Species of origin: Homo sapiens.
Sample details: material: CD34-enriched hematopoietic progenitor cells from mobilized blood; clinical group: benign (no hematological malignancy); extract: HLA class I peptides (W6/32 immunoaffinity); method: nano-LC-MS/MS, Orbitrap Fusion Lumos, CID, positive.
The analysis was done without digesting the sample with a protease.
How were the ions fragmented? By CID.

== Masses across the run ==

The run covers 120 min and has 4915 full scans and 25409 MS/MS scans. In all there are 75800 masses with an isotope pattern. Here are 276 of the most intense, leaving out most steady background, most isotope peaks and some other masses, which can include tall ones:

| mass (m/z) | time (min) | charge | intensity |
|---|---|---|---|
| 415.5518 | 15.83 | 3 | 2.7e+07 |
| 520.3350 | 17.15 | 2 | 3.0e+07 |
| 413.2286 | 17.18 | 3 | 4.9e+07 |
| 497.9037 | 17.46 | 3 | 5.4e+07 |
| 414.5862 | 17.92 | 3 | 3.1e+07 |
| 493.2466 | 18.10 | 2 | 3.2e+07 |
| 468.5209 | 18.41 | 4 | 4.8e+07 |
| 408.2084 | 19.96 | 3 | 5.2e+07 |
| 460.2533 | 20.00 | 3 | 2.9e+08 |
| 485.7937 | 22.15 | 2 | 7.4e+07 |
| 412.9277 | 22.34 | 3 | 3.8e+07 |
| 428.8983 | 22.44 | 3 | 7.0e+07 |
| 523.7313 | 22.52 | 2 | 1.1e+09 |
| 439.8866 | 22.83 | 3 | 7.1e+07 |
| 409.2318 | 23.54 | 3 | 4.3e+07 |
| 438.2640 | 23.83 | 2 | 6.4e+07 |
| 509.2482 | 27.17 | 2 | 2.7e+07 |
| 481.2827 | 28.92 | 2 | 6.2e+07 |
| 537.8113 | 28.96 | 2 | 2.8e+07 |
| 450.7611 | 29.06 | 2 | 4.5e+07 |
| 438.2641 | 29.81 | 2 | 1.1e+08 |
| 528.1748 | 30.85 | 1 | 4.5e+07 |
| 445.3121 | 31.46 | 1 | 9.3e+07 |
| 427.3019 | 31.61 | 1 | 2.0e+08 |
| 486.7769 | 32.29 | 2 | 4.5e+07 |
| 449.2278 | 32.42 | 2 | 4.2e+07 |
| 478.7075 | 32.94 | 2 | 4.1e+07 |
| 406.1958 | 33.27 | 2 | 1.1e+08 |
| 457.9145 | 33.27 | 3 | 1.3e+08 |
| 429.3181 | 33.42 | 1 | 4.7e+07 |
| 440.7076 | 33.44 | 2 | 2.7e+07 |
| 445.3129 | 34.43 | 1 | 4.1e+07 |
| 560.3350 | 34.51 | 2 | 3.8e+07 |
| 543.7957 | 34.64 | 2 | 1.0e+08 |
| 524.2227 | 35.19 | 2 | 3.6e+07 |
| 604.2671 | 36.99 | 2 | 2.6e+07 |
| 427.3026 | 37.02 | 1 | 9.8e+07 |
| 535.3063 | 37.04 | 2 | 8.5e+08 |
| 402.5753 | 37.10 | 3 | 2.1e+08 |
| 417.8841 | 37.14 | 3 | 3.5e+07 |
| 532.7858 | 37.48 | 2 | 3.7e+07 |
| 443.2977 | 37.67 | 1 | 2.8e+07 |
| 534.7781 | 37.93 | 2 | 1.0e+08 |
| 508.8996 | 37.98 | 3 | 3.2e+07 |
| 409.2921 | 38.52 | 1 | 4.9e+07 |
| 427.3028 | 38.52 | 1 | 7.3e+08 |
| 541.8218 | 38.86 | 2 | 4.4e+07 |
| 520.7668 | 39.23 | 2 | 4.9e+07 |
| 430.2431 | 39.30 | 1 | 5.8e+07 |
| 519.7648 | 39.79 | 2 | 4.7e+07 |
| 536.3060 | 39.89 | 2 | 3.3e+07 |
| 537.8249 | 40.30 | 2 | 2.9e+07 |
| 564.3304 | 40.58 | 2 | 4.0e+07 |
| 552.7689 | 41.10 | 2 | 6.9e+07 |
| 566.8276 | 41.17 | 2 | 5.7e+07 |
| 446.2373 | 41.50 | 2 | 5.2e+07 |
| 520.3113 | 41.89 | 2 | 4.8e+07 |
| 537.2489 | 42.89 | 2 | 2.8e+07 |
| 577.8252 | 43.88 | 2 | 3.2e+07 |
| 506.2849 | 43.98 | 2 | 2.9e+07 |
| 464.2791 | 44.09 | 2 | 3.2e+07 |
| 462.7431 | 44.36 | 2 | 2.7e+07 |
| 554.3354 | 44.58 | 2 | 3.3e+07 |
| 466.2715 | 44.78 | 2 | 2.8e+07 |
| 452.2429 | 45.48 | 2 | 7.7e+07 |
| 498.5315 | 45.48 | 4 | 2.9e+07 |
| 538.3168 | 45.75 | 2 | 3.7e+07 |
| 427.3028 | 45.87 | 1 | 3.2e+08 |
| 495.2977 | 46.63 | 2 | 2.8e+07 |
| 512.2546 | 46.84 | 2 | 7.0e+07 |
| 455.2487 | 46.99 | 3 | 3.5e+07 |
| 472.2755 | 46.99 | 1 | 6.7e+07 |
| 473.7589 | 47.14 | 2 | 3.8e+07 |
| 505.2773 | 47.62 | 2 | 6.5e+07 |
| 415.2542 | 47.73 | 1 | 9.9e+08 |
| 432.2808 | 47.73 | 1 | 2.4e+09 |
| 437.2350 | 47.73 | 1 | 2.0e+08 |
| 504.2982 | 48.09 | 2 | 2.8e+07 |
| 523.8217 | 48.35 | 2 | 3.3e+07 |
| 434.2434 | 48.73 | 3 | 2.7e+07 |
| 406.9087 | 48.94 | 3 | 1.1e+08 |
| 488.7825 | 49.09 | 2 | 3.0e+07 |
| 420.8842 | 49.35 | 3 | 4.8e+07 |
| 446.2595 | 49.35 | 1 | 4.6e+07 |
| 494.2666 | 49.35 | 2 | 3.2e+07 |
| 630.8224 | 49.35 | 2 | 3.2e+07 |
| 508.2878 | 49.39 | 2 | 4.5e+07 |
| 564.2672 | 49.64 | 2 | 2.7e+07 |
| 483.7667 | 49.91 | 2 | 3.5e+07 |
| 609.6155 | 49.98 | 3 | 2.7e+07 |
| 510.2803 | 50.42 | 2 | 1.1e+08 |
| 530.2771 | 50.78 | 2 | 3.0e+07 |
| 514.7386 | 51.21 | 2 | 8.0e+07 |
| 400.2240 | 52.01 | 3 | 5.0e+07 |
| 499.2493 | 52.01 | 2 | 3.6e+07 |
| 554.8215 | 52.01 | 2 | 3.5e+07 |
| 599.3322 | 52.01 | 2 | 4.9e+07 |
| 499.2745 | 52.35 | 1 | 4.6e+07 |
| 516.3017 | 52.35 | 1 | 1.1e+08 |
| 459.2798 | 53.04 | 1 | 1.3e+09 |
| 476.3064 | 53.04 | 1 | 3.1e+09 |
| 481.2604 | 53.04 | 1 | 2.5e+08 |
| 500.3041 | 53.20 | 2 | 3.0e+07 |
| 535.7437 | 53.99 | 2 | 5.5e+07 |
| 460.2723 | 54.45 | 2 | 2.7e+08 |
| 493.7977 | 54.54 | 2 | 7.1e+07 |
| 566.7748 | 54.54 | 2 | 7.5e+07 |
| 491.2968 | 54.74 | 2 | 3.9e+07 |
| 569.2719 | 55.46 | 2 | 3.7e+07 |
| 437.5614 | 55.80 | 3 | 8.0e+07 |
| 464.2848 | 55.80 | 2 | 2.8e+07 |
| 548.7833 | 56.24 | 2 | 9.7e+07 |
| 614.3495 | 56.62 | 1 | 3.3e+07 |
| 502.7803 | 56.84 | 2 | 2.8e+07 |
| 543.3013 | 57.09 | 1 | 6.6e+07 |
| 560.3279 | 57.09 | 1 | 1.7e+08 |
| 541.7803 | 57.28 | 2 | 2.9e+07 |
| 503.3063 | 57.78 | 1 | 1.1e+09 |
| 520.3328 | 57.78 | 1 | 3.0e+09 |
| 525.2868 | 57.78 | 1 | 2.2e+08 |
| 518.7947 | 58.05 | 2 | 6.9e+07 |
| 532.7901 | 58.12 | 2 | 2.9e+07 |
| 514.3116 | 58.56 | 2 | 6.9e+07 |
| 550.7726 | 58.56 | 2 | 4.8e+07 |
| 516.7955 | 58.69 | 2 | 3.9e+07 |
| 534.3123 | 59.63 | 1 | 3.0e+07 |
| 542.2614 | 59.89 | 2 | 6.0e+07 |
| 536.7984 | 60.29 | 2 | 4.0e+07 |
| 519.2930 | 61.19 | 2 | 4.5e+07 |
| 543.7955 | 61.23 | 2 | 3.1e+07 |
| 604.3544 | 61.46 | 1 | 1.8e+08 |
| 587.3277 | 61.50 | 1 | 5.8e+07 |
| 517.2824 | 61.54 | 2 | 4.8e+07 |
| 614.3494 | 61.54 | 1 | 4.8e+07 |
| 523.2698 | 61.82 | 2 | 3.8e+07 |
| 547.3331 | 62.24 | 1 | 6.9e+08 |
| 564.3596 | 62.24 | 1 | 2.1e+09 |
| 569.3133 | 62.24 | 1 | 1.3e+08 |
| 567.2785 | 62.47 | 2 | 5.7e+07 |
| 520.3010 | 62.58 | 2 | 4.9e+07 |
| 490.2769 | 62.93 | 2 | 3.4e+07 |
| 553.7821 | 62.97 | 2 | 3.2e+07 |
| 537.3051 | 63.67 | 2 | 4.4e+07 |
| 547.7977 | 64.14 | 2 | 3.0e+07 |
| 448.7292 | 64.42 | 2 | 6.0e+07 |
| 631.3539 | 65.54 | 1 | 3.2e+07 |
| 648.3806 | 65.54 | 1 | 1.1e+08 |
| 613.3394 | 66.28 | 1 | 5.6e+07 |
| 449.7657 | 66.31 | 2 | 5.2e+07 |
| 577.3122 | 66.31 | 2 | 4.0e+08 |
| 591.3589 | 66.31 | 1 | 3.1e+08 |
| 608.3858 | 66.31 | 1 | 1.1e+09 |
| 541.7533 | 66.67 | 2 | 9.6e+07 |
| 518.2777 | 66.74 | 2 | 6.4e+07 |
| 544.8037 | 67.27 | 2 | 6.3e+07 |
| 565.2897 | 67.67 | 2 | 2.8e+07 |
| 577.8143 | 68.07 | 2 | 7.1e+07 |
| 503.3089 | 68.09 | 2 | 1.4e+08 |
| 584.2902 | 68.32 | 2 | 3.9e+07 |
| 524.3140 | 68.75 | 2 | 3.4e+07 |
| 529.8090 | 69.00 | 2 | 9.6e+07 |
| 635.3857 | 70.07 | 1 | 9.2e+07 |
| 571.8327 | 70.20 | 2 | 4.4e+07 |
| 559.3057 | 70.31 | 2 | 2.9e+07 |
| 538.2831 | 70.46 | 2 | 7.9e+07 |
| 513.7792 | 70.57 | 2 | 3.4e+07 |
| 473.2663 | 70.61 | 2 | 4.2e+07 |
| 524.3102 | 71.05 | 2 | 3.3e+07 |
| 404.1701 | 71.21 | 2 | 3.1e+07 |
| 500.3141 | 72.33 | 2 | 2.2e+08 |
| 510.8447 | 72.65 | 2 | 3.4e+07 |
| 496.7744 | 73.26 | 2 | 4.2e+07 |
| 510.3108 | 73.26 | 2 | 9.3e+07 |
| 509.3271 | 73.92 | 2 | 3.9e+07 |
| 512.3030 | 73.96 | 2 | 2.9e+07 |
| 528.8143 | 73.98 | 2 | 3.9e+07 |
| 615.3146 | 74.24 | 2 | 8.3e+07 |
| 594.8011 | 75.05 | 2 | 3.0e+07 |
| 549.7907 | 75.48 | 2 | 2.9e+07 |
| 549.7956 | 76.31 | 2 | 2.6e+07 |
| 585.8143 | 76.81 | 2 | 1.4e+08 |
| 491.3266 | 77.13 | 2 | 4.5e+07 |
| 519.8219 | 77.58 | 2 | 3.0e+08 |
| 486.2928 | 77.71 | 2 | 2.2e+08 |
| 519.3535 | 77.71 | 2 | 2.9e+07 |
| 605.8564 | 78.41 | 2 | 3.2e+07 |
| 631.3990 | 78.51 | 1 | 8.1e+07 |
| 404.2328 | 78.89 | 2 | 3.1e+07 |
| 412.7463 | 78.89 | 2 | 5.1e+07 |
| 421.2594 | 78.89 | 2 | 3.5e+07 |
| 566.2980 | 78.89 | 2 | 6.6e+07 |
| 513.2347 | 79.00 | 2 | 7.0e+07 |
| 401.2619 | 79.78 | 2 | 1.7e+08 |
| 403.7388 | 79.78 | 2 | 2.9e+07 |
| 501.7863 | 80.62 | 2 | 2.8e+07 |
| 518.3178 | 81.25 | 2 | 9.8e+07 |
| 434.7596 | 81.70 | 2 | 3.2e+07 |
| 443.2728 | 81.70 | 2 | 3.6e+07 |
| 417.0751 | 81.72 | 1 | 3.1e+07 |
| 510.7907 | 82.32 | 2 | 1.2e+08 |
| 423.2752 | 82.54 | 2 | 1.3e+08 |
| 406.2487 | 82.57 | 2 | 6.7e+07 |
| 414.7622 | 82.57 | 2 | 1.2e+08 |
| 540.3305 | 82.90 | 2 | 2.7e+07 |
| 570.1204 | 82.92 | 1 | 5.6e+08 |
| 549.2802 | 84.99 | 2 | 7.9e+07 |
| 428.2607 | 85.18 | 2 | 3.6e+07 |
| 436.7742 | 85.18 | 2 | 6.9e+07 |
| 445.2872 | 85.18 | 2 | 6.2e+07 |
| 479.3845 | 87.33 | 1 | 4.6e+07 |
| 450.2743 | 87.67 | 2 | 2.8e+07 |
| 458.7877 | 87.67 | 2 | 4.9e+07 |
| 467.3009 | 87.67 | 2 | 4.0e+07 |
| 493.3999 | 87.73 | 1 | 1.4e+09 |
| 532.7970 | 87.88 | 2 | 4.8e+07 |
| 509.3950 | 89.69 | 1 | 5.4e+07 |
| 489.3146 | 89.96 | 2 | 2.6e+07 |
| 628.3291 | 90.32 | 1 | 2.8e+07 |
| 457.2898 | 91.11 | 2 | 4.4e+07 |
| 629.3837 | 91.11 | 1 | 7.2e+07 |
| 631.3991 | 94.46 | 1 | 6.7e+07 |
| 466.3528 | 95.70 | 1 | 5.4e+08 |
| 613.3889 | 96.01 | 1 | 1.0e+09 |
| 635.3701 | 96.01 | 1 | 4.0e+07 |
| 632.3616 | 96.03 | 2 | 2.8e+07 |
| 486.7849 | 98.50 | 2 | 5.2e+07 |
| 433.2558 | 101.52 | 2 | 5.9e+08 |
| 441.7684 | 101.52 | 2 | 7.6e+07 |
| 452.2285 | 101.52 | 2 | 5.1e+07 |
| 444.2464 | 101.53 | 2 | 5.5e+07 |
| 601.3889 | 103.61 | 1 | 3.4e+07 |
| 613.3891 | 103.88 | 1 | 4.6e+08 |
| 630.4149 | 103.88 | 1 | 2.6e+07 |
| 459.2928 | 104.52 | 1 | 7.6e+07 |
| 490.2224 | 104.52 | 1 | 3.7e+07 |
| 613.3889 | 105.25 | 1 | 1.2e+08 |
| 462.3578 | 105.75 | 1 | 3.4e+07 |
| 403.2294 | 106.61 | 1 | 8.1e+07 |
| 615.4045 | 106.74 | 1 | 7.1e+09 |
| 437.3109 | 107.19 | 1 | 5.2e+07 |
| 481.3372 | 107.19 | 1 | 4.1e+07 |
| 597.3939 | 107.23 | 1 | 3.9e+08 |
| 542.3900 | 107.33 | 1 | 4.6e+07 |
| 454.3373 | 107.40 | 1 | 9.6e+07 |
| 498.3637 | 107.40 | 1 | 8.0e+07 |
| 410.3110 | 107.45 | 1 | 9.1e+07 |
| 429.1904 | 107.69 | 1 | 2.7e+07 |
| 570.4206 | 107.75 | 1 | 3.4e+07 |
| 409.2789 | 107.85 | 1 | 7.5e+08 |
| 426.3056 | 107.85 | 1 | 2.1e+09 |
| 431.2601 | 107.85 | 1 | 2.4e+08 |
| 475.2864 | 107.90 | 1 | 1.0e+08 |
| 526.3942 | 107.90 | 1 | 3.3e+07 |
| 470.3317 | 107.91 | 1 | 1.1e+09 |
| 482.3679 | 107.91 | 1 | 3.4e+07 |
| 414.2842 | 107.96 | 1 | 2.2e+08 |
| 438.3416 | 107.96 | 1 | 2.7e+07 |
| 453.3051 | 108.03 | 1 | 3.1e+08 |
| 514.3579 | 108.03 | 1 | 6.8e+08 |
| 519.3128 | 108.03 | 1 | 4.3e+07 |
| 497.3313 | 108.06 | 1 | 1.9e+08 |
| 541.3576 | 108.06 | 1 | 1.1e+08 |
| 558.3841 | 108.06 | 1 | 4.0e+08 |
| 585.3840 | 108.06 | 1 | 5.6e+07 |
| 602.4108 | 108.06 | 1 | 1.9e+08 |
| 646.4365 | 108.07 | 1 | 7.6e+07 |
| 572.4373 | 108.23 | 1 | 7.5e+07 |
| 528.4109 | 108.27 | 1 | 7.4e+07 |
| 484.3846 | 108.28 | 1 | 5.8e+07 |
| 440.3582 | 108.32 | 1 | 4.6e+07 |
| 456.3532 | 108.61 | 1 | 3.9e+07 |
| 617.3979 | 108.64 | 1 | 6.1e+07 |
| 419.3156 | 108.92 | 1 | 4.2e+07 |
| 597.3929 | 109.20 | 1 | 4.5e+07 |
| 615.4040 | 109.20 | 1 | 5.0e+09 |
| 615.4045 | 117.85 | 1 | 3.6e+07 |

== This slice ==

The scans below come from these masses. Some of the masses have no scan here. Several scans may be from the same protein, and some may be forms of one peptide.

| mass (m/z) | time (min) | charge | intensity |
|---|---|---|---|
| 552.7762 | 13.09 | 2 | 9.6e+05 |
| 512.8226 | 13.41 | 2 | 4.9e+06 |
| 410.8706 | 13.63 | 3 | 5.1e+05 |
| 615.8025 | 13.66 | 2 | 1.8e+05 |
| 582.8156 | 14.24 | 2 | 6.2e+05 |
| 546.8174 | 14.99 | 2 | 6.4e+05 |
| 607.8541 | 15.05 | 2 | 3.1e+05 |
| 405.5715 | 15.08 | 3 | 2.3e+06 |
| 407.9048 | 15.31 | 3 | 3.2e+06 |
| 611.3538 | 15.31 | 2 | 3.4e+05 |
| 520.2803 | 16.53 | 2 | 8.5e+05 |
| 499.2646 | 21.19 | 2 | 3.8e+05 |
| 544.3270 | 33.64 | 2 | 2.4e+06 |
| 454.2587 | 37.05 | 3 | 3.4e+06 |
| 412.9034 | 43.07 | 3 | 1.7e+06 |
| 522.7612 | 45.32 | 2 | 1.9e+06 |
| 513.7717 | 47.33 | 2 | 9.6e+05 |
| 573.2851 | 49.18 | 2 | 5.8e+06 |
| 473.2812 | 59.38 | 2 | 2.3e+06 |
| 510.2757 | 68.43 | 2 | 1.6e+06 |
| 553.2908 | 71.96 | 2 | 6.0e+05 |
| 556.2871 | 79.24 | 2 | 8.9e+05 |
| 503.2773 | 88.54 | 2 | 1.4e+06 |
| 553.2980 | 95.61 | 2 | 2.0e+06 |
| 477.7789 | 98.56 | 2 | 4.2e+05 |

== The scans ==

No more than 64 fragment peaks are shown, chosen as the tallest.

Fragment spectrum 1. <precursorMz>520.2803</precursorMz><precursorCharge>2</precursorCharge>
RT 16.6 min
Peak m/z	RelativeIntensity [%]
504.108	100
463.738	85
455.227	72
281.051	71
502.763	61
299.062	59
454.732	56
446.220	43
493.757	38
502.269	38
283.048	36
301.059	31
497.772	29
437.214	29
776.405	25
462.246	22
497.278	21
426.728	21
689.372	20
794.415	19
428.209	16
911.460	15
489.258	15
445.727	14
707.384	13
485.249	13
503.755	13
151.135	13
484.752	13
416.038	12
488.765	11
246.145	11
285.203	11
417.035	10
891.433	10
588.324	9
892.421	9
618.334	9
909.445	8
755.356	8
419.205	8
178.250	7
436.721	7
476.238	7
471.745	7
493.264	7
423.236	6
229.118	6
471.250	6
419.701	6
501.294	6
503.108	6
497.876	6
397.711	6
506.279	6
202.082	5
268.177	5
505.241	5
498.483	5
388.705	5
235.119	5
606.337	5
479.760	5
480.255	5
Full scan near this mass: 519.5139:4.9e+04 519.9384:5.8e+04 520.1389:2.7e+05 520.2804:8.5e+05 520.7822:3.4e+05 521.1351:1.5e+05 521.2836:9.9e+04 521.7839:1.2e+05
Interpretation: KRFSSTSNL
Conf.: almost certain, 99%
Other contenders: none
Source protein: PR domain zinc finger protein 1 (PRDM1, O75626)
Annotated peaks: 229.118 = y2-NH3; 246.145 = y2; 268.177 = b2-NH3; 285.203 = b2; 388.705 = b7-H2O²⁺; 397.711 = b7²⁺; 445.727 = b8-H2O²⁺; 446.220 = b8-NH3²⁺; 454.732 = b8²⁺; 501.294 = b4-H2O; 588.324 = b5-H2O; 606.337 = b5; 689.372 = b6-H2O; 707.384 = b6; 755.356 = y7; 776.405 = b7-H2O; 794.415 = b7; 891.433 = b8-NH3; 911.460 = y8

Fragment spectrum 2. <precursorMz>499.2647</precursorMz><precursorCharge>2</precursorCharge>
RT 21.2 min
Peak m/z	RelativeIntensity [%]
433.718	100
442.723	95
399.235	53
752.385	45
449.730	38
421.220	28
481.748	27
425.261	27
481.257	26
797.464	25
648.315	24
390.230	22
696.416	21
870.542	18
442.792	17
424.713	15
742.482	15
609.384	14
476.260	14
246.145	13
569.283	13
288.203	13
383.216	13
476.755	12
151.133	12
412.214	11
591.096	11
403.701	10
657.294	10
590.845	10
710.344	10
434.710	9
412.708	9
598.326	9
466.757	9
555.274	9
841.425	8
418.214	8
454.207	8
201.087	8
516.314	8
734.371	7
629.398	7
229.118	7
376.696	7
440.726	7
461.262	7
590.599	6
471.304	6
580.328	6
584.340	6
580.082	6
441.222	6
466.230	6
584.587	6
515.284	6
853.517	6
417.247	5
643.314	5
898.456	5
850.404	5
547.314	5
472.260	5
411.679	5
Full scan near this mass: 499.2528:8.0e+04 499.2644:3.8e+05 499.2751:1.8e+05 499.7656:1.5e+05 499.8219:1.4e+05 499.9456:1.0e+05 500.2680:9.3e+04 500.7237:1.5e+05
Interpretation: VGSGKWHNI
Conf.: almost certain, 98%
Other contenders: none
Source protein: Myeloid cell nuclear differentiation antigen (MNDA, P41218)
Annotated peaks: 229.118 = y2-NH3; 246.145 = y2; 376.696 = b7²⁺; 412.708 = y7-NH3²⁺; 421.220 = y7²⁺; 424.713 = b8-H2O²⁺; 433.718 = b8²⁺; 440.726 = y8-H2O²⁺; 441.222 = y8-NH3²⁺; 449.730 = y8²⁺; 569.283 = y4; 734.371 = b7-H2O; 752.385 = b7; 841.425 = y7; 898.456 = y8
Likely co-fragmented peptide: AETSLAHRL/2 at m/z 499.28, with 201.087 = b2; 288.203 = y2; 425.261 = y3; 609.384 = y5; 696.416 = y6; 710.344 = b7; 797.464 = y7

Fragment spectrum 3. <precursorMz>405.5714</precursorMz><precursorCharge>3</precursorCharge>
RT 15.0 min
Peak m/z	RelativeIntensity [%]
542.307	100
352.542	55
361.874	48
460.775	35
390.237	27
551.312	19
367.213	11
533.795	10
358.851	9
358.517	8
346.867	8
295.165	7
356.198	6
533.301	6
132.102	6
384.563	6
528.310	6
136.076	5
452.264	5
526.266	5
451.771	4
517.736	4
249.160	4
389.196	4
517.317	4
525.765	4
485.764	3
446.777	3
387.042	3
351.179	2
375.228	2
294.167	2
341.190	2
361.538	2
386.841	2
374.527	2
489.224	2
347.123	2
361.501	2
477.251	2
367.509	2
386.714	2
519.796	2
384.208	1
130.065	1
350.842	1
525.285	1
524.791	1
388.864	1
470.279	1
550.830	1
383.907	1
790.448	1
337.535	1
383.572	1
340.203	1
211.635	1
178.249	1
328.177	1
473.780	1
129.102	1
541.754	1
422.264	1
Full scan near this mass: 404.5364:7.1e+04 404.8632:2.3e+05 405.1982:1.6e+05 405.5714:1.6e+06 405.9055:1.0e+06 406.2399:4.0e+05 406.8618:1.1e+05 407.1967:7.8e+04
Interpretation: HRKEKQLYL
Conf.: almost certain, 99%
Other contenders: none
Source protein: Tetratricopeptide repeat protein 9C (TTC9C, Q8N5M4)
Annotated peaks: 132.102 = y1; 136.076 = immonium Y; 211.635 = b3²⁺; 294.167 = b2; 295.165 = y2; 340.203 = b5²⁺; 390.237 = y3-H2O; 422.264 = b3; 451.771 = b7-H2O²⁺; 452.264 = b7-NH3²⁺; 460.775 = b7²⁺; 533.795 = b8-NH3²⁺; 542.307 = b8²⁺

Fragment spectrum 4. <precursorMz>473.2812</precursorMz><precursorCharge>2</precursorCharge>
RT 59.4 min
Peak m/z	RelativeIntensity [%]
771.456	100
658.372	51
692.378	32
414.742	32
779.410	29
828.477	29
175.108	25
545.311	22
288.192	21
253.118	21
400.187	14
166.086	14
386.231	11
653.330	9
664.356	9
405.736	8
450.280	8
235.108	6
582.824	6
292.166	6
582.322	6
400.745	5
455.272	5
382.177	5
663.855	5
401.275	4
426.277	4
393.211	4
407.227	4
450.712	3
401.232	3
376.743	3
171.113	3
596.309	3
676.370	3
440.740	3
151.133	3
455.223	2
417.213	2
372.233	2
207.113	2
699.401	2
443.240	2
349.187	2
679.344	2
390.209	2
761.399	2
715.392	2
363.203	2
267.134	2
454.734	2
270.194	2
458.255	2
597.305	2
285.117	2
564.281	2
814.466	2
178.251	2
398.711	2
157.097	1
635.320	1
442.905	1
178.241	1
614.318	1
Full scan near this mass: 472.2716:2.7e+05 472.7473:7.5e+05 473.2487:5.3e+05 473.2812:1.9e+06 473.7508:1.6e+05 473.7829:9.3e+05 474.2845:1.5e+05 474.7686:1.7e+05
Interpretation: RLMGSILGV
Conf.: almost certain, 99%
Other contenders: none
Source protein: Thyroid receptor-interacting protein 11 (TRIP11, Q15643)
Annotated peaks: 157.097 = y2-H2O; 171.113 = internal LG; 175.108 = y2; 270.194 = b2; 288.192 = y3; 386.231 = b7²⁺; 401.232 = b3; 401.275 = y4; 405.736 = b8-H2O²⁺; 414.742 = b8²⁺; 458.255 = b4; 658.372 = b6; 676.370 = y7; 771.456 = b7; 828.477 = b8
Likely co-fragmented peptide: KYGPVFSF/2 at m/z 472.75, with 166.086 = y1; 253.118 = y2; 292.166 = b2; 349.187 = b3; 400.187 = y3; 545.311 = b5; 596.309 = y5; 653.330 = y6; 692.378 = b6; 779.410 = b7

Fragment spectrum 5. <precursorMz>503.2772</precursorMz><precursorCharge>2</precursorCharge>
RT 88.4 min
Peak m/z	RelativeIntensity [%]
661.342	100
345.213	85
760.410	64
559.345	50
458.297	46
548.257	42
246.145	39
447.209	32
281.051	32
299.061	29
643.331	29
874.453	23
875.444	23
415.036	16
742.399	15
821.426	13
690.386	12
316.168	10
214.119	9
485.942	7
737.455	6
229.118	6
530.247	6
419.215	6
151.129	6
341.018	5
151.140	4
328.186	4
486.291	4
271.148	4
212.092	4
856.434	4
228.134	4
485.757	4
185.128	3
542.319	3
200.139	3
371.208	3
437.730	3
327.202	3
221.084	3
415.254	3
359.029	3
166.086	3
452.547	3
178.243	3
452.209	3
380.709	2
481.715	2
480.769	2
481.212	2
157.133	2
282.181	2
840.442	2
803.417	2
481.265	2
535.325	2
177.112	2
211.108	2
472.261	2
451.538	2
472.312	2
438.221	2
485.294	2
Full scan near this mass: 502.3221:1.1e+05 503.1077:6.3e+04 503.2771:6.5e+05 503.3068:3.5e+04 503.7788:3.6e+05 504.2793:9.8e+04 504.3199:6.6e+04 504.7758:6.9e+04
Interpretation: ALMMTIVNL
Conf.: almost certain, 99%
Other contenders: none
Source protein: DNA topoisomerase 2-beta (TOP2B, Q02880)
Annotated peaks: 157.133 = a2; 185.128 = b2; 214.119 = internal VN; 228.134 = y2-H2O; 229.118 = y2-NH3; 246.145 = y2; 316.168 = b3; 327.202 = y3-H2O; 328.186 = y3-NH3; 345.213 = y3; 419.215 = a4; 447.209 = b4; 458.297 = y4; 530.247 = b5-H2O; 542.319 = y5-NH3; 548.257 = b5; 559.345 = y5; 643.331 = b6-H2O; 661.342 = b6; 690.386 = y6; 742.399 = b7-H2O; 760.410 = b7; 803.417 = y7-H2O; 821.426 = y7; 856.434 = b8-H2O; 874.453 = b8

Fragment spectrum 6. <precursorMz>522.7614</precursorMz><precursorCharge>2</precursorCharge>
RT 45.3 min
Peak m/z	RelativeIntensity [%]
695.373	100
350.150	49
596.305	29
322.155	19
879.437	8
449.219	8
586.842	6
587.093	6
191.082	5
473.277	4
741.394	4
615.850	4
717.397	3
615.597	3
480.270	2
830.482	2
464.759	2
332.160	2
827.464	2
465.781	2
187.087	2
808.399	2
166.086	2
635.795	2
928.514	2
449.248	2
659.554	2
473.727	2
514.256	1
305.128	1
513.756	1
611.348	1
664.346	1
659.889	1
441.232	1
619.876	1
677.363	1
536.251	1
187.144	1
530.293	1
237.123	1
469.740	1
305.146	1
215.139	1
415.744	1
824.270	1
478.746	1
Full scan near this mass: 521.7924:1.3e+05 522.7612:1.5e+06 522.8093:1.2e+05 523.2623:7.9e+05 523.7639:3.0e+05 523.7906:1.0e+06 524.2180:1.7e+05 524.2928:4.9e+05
Interpretation: YWVSKGSAF
Conf.: almost certain, 99%
Other contenders: none
Source protein: Phenylalanine--tRNA ligase alpha subunit (FARSA, Q9Y285)
Annotated peaks: 166.086 = y1; 237.123 = y2; 322.155 = a2; 350.150 = b2; 441.232 = y8²⁺; 449.219 = b3; 513.756 = precursor-H2O²⁺; 514.256 = precursor-H2O²⁺ iso1; 536.251 = b4; 596.305 = y6; 664.346 = b5; 677.363 = y7-H2O; 695.373 = y7; 808.399 = b7; 879.437 = b8

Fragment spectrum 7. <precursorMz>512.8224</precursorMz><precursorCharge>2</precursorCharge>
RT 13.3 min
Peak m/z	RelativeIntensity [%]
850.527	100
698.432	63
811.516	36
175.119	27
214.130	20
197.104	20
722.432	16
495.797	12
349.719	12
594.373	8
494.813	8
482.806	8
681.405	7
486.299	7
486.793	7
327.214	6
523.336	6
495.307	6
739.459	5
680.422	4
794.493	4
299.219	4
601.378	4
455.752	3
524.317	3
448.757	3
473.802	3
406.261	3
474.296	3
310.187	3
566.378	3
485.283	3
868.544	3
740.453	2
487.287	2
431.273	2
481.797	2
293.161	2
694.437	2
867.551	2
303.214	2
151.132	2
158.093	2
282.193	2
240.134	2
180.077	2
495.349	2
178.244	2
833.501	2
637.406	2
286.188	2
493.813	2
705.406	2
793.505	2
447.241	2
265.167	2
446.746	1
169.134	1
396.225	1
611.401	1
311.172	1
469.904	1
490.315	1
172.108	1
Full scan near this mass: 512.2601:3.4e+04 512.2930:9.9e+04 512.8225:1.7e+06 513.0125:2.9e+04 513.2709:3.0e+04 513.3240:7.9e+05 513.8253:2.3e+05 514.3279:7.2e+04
Interpretation: GRIPVAQKR
Conf.: almost certain, 99%
Other contenders: none
Source protein: Myeloid cell nuclear differentiation antigen (MNDA, P41218)
Annotated peaks: 158.093 = y1-NH3; 175.119 = y1; 197.104 = b2-NH3; 214.130 = b2; 286.188 = y2-NH3; 299.219 = a3; 303.214 = y2; 310.187 = b3-NH3; 327.214 = b3; 349.719 = y6²⁺; 396.225 = internal PVAQ; 406.261 = y7²⁺; 431.273 = y3; 485.283 = y4-NH3; 523.336 = b5; 524.317 = internal PVAQK; 566.378 = a6; 594.373 = b6; 601.378 = y5; 681.405 = y6-NH3; 694.437 = a7; 698.432 = y6; 705.406 = b7-NH3; 722.432 = b7; 794.493 = y7-NH3; 811.516 = y7; 833.501 = b8-NH3; 850.527 = b8

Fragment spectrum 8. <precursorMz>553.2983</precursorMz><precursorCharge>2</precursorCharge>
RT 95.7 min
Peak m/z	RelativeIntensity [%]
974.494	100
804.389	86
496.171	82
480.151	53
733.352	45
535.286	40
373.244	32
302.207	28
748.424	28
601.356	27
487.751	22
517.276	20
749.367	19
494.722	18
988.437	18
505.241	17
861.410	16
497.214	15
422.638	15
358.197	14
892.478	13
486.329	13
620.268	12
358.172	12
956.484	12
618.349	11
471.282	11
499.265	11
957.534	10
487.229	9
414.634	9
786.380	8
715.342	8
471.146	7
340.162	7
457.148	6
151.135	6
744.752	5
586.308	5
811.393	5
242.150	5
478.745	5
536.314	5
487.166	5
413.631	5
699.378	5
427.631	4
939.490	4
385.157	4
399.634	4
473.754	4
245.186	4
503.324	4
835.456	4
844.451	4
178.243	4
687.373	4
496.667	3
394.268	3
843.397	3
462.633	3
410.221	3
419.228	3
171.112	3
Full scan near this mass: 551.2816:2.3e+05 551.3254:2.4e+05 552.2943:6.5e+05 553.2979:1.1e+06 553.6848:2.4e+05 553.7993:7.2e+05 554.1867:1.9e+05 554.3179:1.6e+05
Interpretation: GGVGSFDIAGLL
Conf.: almost certain, 99%
Other contenders: none
Source protein: Small glutamine-rich tetratricopeptide repeat-containing protein alpha (SGTA, O43765)
Annotated peaks: 171.112 = internal GL; 242.150 = internal IAG; 245.186 = y2; 302.207 = y3; 340.162 = b5-H2O; 358.172 = b5; 373.244 = y4; 486.329 = y5; 487.229 = b6-H2O; 505.241 = b6; 601.356 = y6; 620.268 = b7; 715.342 = b8-H2O; 733.352 = b8; 748.424 = y7; 786.380 = b9-H2O; 804.389 = b9; 835.456 = y8; 843.397 = b10-H2O; 861.410 = b10; 892.478 = y9; 956.484 = b11-H2O; 974.494 = b11

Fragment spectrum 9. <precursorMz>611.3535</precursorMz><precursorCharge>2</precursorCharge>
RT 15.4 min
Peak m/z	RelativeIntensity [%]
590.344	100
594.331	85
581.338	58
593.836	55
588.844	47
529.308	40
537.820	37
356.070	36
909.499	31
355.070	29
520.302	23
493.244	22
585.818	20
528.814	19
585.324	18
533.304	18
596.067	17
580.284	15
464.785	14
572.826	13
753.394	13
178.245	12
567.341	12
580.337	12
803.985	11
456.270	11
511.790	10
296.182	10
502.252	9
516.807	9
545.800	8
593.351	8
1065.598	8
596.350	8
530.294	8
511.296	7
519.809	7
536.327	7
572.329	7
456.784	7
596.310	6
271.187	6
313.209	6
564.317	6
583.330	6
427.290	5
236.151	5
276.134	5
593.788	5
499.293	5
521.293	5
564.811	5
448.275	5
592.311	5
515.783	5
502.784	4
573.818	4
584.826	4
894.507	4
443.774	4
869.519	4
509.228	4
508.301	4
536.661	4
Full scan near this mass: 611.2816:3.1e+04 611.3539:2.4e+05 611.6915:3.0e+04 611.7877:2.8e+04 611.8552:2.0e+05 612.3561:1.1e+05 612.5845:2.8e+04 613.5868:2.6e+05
Interpretation: RRRMISKQF
Conf.: almost certain, 99%
Other contenders: none
Source protein: Eukaryotic translation initiation factor 3 subunit C-like protein (EIF3CL, B5ME19) (or a close relative)
Annotated peaks: 276.134 = y2-H2O; 296.182 = b2-NH3; 313.209 = b2; 456.270 = b7-NH3²⁺; 464.785 = b7²⁺; 519.809 = b8-H2O²⁺; 520.302 = b8-NH3²⁺; 528.814 = b8²⁺; 533.304 = y8²⁺; 583.330 = b4-NH3; 753.394 = y6; 909.499 = y7; 1065.598 = y8

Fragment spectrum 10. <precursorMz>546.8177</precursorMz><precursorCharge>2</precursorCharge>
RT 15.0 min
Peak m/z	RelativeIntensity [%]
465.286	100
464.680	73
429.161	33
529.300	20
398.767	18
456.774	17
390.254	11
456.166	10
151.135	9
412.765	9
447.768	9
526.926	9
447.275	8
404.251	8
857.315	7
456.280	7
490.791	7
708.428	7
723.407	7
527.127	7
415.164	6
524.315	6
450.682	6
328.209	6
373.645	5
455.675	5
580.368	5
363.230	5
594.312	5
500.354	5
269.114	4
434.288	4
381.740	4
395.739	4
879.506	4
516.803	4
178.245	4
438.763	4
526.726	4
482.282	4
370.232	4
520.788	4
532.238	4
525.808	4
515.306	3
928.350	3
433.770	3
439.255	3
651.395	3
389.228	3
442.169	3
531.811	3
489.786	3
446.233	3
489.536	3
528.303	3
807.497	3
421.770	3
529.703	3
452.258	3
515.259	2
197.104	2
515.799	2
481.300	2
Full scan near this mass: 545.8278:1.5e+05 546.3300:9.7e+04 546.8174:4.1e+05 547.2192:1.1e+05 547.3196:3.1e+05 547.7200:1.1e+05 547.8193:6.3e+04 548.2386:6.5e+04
Interpretation: GRRKVQVSY
Conf.: almost certain, 99%
Other contenders: none
Source protein: WD repeat-containing protein 48 (WDR48, Q8TAF3)
Annotated peaks: 197.104 = b2-NH3; 269.114 = y2; 363.230 = b6²⁺; 370.232 = b3; 404.251 = b7-NH3²⁺; 412.765 = b7²⁺; 447.275 = b8-H2O²⁺; 447.768 = b8-NH3²⁺; 456.280 = b8²⁺; 481.300 = b4-NH3; 580.368 = b5-NH3; 708.428 = b6-NH3; 723.407 = y6; 807.497 = b7-NH3; 879.506 = y7

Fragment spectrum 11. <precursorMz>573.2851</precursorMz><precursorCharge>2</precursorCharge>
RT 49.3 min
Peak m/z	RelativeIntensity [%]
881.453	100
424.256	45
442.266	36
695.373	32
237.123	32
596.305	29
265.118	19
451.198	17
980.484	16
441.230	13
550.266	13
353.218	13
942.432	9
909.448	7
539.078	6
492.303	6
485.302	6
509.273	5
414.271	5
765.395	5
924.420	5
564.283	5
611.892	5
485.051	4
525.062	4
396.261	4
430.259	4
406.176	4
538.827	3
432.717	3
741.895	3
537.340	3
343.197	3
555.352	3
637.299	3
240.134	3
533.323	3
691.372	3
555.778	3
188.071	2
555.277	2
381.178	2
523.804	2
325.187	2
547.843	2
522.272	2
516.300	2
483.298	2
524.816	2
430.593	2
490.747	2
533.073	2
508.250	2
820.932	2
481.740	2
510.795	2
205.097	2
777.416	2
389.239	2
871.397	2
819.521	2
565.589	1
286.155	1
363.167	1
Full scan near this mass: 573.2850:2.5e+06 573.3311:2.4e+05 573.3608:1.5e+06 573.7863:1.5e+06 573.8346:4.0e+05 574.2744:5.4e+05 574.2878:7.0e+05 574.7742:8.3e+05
Relative to scan 6, this peptide measures about 101.05 Da heavier. The peaks in common include scan 6's y2, y6, y7 and y8²⁺. Shifted by that mass: scan 6's b2 to 451.198 (b3 here), b3 to 550.266 (b4 here), b4 to 637.299 (b5 here), b5 to 765.395 (b6 here), b7 to 909.448 (b8 here).
Interpretation: TYWVSKGSAF
Conf.: almost certain, 99%
Other contenders: none
Source protein: Phenylalanine--tRNA ligase alpha subunit (FARSA, Q9Y285)
Annotated peaks: 237.123 = y2; 265.118 = b2; 286.155 = internal WV; 363.167 = y4-H2O; 381.178 = y4; 432.717 = y8-NH3²⁺; 441.230 = y8²⁺; 451.198 = b3; 481.740 = b9-H2O²⁺; 490.747 = b9²⁺; 509.273 = y5; 522.272 = a4; 550.266 = b4; 564.283 = precursor-H2O²⁺; 596.305 = y6; 637.299 = b5; 695.373 = y7; 765.395 = b6; 881.453 = y8; 909.448 = b8; 980.484 = b9

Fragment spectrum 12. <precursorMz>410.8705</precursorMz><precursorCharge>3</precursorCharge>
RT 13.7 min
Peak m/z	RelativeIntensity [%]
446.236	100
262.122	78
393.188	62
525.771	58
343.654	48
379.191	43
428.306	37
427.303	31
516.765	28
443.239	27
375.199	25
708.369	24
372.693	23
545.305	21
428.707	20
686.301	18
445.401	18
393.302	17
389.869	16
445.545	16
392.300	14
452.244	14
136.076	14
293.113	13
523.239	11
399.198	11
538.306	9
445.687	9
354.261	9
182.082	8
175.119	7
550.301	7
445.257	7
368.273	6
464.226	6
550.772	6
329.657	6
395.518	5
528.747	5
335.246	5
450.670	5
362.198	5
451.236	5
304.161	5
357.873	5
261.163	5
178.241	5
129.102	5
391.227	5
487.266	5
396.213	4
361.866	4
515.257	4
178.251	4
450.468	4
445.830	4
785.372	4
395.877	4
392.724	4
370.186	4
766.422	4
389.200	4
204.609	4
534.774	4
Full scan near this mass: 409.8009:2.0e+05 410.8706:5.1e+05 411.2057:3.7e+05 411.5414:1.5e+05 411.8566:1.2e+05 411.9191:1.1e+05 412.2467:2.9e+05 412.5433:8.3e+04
Interpretation: HRNDYVAAER
Conf.: almost certain, 99%
Other contenders: none
Source protein: Gamma-soluble NSF attachment protein (NAPG, Q99747)
Annotated peaks: 136.076 = immonium Y; 175.119 = y1; 204.609 = b3²⁺; 262.122 = b4²⁺; 304.161 = y2; 343.654 = b5²⁺; 375.199 = y3; 393.188 = b6²⁺; 428.707 = b7²⁺; 446.236 = y4; 464.226 = b8²⁺; 523.239 = b4; 528.747 = b9²⁺; 545.305 = y5; 686.301 = b5; 708.369 = y6; 785.372 = b6

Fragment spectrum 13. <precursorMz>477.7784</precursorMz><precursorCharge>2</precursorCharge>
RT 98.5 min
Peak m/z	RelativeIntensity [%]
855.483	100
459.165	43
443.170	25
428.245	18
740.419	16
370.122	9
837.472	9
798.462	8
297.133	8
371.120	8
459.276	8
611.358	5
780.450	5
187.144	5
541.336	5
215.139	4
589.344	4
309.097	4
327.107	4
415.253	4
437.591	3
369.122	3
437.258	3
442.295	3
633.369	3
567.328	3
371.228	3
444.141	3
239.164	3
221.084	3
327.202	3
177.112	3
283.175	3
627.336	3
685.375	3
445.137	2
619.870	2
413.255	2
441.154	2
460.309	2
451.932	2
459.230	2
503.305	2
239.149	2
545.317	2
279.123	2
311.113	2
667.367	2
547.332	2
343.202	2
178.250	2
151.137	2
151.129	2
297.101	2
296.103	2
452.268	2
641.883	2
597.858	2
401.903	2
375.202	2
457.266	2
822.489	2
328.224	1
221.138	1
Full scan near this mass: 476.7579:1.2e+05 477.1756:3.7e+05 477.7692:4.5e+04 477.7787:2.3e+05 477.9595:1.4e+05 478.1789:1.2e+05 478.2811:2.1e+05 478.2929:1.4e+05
Interpretation: TLIPDSLPV
Conf.: highly likely, 90%
Other contenders: RLHYGLPV (less likely, 5%)
The evidence is split between these peptides.
Source protein: PHD finger protein 21B (PHF21B, Q96EK2)
Annotated peaks under the best match: 187.144 = a2; 215.139 = b2; 328.224 = b3; 415.253 = y4; 627.336 = b6; 740.419 = b7; 837.472 = b8

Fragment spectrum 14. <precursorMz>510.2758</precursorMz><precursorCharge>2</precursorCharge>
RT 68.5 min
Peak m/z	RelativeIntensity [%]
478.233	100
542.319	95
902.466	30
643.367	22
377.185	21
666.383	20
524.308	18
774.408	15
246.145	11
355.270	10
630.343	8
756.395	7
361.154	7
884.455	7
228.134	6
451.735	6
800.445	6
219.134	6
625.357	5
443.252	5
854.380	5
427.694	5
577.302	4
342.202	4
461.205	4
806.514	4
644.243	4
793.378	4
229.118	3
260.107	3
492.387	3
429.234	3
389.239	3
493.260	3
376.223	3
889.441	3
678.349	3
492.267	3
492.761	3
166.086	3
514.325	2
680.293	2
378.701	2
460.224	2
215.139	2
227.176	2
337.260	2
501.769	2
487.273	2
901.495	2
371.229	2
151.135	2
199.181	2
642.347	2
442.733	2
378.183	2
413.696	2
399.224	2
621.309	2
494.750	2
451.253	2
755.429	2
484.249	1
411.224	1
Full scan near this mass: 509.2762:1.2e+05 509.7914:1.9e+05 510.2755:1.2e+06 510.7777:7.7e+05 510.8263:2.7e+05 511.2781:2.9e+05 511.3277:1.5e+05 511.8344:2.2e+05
Interpretation: LLDTVTMQV
Conf.: almost certain, 99%
Other contenders: none
Source protein: Coatomer subunit gamma-1 (COPG1, Q9Y678)
Annotated peaks: 199.181 = a2; 227.176 = b2; 228.134 = y2-H2O; 229.118 = y2-NH3; 246.145 = y2; 260.107 = internal MQ; 342.202 = b3; 361.154 = internal TMQ; 377.185 = y3; 429.234 = internal LDTV; 443.252 = b4; 460.224 = y4-H2O; 461.205 = y4-NH3; 478.233 = y4; 514.325 = a5; 524.308 = b5-H2O; 542.319 = b5; 577.302 = y5; 625.357 = b6-H2O; 643.367 = b6; 678.349 = y6; 756.395 = b7-H2O; 774.408 = b7; 793.378 = y7; 884.455 = b8-H2O; 889.441 = y8-NH3; 902.466 = b8

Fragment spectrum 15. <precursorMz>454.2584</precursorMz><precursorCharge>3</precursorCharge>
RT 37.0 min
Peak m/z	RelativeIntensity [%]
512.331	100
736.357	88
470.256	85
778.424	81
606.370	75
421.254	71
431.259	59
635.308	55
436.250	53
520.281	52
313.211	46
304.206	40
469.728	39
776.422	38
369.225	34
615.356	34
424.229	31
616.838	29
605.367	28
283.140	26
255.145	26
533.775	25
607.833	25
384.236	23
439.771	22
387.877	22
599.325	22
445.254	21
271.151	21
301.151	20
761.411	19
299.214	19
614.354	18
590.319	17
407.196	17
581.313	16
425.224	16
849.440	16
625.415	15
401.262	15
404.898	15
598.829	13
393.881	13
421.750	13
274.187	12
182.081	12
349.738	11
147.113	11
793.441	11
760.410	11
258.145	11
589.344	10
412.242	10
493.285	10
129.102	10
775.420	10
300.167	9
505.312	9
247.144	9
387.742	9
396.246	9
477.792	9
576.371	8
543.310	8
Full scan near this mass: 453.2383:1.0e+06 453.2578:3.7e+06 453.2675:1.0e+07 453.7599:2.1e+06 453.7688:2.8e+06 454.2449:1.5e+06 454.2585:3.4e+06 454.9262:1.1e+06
Interpretation: NRIKITDLMEK
Conf.: almost certain, 99%
Other contenders: none
Source protein: Myeloid cell nuclear differentiation antigen (MNDA, P41218)
Annotated peaks: 129.102 = y1-H2O; 147.113 = y1; 258.145 = y2-H2O; 271.151 = b2; 304.206 = b5-H2O²⁺; 313.211 = b5²⁺; 384.236 = b3; 407.196 = y3; 412.242 = b7-H2O²⁺; 425.224 = y7²⁺; 477.792 = b8²⁺; 512.331 = b4; 520.281 = y4; 543.310 = b9²⁺; 598.829 = b10-H2O²⁺; 599.325 = b10-NH3²⁺; 607.833 = b10²⁺; 615.356 = y10-NH3²⁺; 625.415 = b5; 635.308 = y5; 736.357 = y6; 849.440 = y7

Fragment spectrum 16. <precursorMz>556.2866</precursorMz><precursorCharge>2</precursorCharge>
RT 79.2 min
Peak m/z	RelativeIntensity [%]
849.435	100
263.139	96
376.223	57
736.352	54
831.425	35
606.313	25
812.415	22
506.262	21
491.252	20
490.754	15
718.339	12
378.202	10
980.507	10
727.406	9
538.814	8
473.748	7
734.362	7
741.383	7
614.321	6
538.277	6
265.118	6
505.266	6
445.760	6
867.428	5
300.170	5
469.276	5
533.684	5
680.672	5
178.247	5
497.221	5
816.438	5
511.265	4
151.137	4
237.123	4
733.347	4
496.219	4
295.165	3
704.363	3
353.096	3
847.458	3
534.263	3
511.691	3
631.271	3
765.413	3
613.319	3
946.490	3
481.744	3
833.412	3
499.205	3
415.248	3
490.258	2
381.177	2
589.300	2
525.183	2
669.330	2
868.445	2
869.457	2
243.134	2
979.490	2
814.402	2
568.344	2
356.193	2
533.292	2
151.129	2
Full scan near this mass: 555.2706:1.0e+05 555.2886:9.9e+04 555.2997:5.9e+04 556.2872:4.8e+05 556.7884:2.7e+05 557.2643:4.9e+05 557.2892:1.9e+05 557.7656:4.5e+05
Interpretation: TYIQTELPF
Conf.: almost certain, 99%
Other contenders: none
Source protein: Protein Wiz (WIZ, O95785)
Annotated peaks: 237.123 = a2; 243.134 = internal EL; 263.139 = y2; 265.118 = b2; 376.223 = y3; 378.202 = b3; 505.266 = y4; 506.262 = b4; 589.300 = b5-H2O; 606.313 = y5; 718.339 = b6-H2O; 736.352 = b6; 831.425 = b7-H2O; 847.458 = y7; 849.435 = b7; 946.490 = b8

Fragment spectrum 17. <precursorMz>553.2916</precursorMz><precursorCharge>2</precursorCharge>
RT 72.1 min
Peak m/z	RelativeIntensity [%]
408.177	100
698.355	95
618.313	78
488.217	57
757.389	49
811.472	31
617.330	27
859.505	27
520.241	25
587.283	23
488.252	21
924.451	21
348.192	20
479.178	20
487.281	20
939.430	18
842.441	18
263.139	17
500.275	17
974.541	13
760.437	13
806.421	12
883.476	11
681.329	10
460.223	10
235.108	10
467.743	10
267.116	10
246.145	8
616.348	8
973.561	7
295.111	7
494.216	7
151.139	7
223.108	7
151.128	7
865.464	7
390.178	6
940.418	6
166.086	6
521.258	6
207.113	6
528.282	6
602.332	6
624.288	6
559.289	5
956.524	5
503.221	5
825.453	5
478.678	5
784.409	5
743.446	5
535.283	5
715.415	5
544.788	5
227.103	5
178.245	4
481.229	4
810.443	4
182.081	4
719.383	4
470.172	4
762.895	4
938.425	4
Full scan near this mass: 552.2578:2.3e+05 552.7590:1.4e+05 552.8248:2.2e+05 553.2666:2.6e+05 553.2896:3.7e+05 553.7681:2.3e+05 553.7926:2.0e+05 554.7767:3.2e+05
Interpretation: MYTKLFVGF
Conf.: highly likely, 90%
Other contenders: none
Source protein: Sphingomyelin phosphodiesterase 4 (SMPD4, Q9NXE4)
Annotated peaks: 166.086 = y1; 223.108 = y2; 267.116 = a2; 295.111 = b2; 784.409 = b6; 811.472 = y7; 865.464 = b7-H2O; 883.476 = b7; 956.524 = y8-H2O; 974.541 = y8

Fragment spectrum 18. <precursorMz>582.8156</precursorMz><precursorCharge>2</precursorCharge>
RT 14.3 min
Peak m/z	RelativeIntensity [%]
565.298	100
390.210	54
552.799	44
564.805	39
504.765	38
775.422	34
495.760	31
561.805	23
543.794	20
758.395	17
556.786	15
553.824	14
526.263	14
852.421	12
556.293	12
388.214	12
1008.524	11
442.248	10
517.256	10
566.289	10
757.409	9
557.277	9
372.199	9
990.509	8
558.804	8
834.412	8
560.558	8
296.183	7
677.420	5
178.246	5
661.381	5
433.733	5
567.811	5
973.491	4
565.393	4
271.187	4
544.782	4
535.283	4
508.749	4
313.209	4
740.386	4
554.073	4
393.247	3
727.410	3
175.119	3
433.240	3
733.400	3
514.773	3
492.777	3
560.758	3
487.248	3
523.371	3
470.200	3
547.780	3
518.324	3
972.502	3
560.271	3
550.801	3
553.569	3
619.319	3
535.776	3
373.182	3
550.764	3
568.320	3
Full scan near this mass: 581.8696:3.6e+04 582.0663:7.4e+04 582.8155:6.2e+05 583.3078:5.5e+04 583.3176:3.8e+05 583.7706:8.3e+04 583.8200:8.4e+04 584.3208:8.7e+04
Interpretation: RRFISDQSR
Conf.: almost certain, 99%
Other contenders: none
Source protein: Spexin (SPX, Q9BT56)
Annotated peaks: 175.119 = y1; 296.183 = b2-NH3; 313.209 = b2; 372.199 = y3-H2O; 373.182 = y3-NH3; 388.214 = b6²⁺; 390.210 = y3; 487.248 = b8-NH3²⁺; 495.760 = b8²⁺; 504.765 = y8²⁺; 757.409 = b6-H2O; 758.395 = b6-NH3; 775.422 = b6; 834.412 = y7-H2O; 852.421 = y7; 972.502 = b8-H2O; 973.491 = b8-NH3; 990.509 = b8; 1008.524 = y8

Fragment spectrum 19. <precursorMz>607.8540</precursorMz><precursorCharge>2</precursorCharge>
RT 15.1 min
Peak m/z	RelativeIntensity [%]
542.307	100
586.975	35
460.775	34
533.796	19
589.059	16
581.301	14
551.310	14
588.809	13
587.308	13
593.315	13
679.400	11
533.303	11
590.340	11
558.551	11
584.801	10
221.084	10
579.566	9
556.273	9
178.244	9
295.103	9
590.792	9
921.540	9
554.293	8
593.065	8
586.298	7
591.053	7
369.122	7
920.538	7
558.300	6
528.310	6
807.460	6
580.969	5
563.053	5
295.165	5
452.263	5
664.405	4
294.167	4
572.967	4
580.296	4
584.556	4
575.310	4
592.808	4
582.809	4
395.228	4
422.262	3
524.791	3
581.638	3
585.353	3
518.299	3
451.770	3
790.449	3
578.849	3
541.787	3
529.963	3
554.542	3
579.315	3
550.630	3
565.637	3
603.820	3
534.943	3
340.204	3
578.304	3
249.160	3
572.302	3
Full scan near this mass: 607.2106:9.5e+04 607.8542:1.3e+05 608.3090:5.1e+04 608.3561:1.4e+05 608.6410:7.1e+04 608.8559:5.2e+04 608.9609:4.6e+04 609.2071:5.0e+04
Same neutral mass as scan 3, in a different charge state and at about the same time. Shared peaks include that scan's b2, b3, b5²⁺, b7²⁺, b8²⁺ and y2.
Interpretation: HRKEKQLYL
Conf.: almost certain, 99%
Other contenders: none
Source protein: Tetratricopeptide repeat protein 9C (TTC9C, Q8N5M4)
Annotated peaks: 294.167 = b2; 295.165 = y2; 340.204 = b5²⁺; 395.228 = b6-H2O²⁺; 422.262 = b3; 451.770 = b7-H2O²⁺; 452.263 = b7-NH3²⁺; 460.775 = b7²⁺; 518.299 = y4-H2O; 533.796 = b8-NH3²⁺; 542.307 = b8²⁺; 551.310 = b4; 664.405 = y5; 679.400 = b5; 807.460 = b6; 920.538 = b7; 921.540 = y7

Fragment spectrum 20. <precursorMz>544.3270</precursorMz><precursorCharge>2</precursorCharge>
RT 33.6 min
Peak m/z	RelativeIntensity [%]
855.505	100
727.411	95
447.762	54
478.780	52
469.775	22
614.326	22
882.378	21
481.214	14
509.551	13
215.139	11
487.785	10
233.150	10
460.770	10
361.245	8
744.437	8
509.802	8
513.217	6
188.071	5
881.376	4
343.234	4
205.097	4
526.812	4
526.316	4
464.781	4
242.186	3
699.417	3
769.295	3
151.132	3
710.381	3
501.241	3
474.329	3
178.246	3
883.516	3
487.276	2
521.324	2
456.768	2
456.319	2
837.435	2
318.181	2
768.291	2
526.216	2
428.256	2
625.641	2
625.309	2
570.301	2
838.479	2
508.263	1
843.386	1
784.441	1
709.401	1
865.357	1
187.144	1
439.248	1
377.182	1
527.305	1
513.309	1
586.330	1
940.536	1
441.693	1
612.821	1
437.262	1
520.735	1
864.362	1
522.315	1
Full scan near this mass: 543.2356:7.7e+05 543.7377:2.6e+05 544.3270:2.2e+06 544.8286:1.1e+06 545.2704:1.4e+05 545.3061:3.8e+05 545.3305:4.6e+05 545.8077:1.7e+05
Interpretation: RENTLLKTL
Conf.: almost certain, 99%
Other contenders: none
Source protein: TSC22 domain family protein 3 (TSC22D3, Q99576)
Annotated peaks: 215.139 = y2-H2O; 233.150 = y2; 242.186 = internal LK; 343.234 = y3-H2O; 361.245 = y3; 428.256 = b7²⁺; 456.319 = y4-H2O; 469.775 = b8-H2O²⁺; 474.329 = y4; 478.780 = b8²⁺; 501.241 = b4; 586.330 = a5; 614.326 = b5; 699.417 = a6; 709.401 = b6-H2O; 710.381 = b6-NH3; 727.411 = b6; 838.479 = b7-NH3; 855.505 = b7

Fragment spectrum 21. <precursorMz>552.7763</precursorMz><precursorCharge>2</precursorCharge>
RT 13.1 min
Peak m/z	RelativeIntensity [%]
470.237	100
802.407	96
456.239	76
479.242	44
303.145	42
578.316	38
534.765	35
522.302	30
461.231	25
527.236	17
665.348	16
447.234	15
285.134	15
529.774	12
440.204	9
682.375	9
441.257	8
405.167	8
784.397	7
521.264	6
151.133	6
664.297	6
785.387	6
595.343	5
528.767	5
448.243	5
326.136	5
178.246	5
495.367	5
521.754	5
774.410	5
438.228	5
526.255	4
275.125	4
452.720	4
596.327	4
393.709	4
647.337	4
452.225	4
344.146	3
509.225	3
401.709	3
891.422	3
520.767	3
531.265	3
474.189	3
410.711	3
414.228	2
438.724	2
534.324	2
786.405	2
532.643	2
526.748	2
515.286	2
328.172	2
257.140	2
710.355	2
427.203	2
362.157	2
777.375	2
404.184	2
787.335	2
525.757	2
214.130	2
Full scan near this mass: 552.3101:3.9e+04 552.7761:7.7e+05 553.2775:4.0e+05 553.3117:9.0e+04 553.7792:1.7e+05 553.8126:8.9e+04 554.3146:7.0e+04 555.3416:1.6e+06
Interpretation: GRNLHSHHF
Conf.: almost certain, 99%
Other contenders: none
Source protein: Stromal cell-derived factor 2 (SDF2, Q99470)
Annotated peaks: 214.130 = b2; 275.125 = internal HH; 285.134 = y2-H2O; 303.145 = y2; 328.172 = b3; 344.146 = internal HSH-H2O; 362.157 = internal HSH; 401.709 = b7²⁺; 440.204 = y3; 441.257 = b4; 452.225 = internal NLHS; 461.231 = b8-H2O²⁺; 470.237 = b8²⁺; 509.225 = y4-H2O; 527.236 = y4; 578.316 = b5; 647.337 = b6-H2O; 664.297 = y5; 665.348 = b6; 774.410 = a7; 777.375 = y6; 784.397 = b7-H2O; 785.387 = b7-NH3; 802.407 = b7; 891.422 = y7

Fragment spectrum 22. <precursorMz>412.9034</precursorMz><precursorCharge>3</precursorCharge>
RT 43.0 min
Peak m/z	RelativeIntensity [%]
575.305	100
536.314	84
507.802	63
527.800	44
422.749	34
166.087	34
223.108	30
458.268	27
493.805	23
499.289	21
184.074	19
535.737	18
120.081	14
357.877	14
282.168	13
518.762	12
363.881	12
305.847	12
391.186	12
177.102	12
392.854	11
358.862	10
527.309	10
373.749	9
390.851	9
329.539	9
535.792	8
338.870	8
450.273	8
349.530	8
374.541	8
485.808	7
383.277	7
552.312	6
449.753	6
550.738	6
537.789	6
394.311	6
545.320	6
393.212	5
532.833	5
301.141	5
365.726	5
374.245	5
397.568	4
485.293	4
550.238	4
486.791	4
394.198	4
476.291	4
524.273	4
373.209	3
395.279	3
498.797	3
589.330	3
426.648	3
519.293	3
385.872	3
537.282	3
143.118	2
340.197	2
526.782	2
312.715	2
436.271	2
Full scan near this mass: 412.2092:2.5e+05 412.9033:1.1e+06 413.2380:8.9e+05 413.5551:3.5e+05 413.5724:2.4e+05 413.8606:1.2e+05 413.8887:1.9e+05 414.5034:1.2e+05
Interpretation: RRRIFDAVGF
Conf.: highly likely, 90%
Other contenders: none
Source protein: Neurochondrin (NCDN, Q9UBB6)
Annotated peaks: 120.081 = immonium F; 166.087 = y1; 223.108 = y2; 393.212 = y4; 422.749 = b6²⁺; 449.753 = b7-NH3²⁺; 458.268 = b7²⁺; 498.797 = b8-H2O²⁺; 499.289 = b8-NH3²⁺; 507.802 = b8²⁺; 527.309 = b9-H2O²⁺; 527.800 = b9-NH3²⁺; 536.314 = b9²⁺

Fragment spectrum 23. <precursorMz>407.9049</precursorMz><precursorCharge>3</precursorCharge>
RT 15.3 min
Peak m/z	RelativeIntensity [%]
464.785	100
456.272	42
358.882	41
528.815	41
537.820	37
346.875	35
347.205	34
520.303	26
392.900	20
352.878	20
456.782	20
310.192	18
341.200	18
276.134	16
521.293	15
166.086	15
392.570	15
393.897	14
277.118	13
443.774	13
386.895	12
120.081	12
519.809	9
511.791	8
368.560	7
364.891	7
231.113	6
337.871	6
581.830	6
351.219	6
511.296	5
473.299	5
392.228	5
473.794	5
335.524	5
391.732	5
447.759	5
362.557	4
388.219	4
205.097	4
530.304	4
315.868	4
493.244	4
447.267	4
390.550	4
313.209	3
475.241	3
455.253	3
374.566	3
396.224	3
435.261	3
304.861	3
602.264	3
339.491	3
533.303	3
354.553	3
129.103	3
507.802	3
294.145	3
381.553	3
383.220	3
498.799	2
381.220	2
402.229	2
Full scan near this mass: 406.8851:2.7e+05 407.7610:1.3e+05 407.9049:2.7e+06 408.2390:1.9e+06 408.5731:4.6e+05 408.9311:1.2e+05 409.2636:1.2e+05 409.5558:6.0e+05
Same neutral mass as scan 9, at another charge and at about the same time. The peaks in common include that scan's b2, b7²⁺, b8²⁺ and y8²⁺.
Interpretation: RRRMISKQF
Conf.: almost certain, 98%
Other contenders: none
Source protein: Eukaryotic translation initiation factor 3 subunit C-like protein (EIF3CL, B5ME19) (or a close relative)
Annotated peaks: 120.081 = immonium F; 166.086 = y1; 276.134 = y2-H2O; 277.118 = y2-NH3; 294.145 = y2; 313.209 = b2; 391.732 = b6-H2O²⁺; 392.228 = b6-NH3²⁺; 402.229 = precursor-NH3³⁺; 455.253 = y7²⁺; 456.272 = b7-NH3²⁺; 464.785 = b7²⁺; 519.809 = b8-H2O²⁺; 520.303 = b8-NH3²⁺; 528.815 = b8²⁺; 533.303 = y8²⁺

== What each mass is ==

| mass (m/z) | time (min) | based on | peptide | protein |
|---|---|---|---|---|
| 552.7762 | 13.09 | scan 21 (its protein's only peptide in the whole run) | GRNLHSHHF | SDF2 (rests on one peptide) |
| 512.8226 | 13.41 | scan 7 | GRIPVAQKR | MNDA |
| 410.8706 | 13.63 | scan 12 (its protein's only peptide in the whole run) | HRNDYVAAER | NAPG (rests on one peptide) |
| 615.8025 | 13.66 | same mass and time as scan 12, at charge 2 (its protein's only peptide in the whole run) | HRNDYVAAER | NAPG (rests on one peptide) |
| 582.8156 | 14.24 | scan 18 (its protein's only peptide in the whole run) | RRFISDQSR | SPX (rests on one peptide) |
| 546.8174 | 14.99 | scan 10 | GRRKVQVSY | WDR48 |
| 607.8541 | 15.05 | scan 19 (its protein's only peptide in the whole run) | HRKEKQLYL | TTC9C (rests on one peptide) |
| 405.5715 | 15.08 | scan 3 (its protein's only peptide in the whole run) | HRKEKQLYL | TTC9C (rests on one peptide) |
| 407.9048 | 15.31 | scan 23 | RRRMISKQF | EIF3CL (or a close relative) |
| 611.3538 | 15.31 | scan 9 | RRRMISKQF | EIF3CL (or a close relative) |
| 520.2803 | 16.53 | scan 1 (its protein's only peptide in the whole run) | KRFSSTSNL | PRDM1 (rests on one peptide) |
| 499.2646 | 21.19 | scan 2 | VGSGKWHNI | MNDA |
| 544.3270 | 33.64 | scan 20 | RENTLLKTL | TSC22D3 |
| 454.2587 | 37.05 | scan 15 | NRIKITDLMEK | MNDA |
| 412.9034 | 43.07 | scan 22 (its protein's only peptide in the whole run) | RRRIFDAVGF | NCDN (rests on one peptide) |
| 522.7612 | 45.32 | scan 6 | YWVSKGSAF | FARSA |
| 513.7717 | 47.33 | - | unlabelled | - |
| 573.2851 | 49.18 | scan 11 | TYWVSKGSAF | FARSA |
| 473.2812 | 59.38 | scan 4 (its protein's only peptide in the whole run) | RLMGSILGV | TRIP11 (rests on one peptide) |
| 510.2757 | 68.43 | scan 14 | LLDTVTMQV | COPG1 |
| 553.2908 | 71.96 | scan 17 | MYTKLFVGF | SMPD4 |
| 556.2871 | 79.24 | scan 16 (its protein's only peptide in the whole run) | TYIQTELPF | WIZ (rests on one peptide) |
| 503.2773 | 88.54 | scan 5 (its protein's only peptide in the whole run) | ALMMTIVNL | TOP2B (rests on one peptide) |
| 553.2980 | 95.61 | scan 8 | GGVGSFDIAGLL | SGTA |
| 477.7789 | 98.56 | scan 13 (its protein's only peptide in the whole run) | TLIPDSLPV | PHF21B (rests on one peptide) |

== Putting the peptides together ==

- Scans 2, 7 and 15: 3 peptides of Myeloid cell nuclear differentiation antigen (MNDA, P41218). These scans cover residues 44-54, 128-136 and 351-359 of its 407 residues.
- Scans 6 and 11: 2 peptides of Phenylalanine--tRNA ligase alpha subunit (FARSA, Q9Y285). These scans cover residues 172-181 of its 508 residues.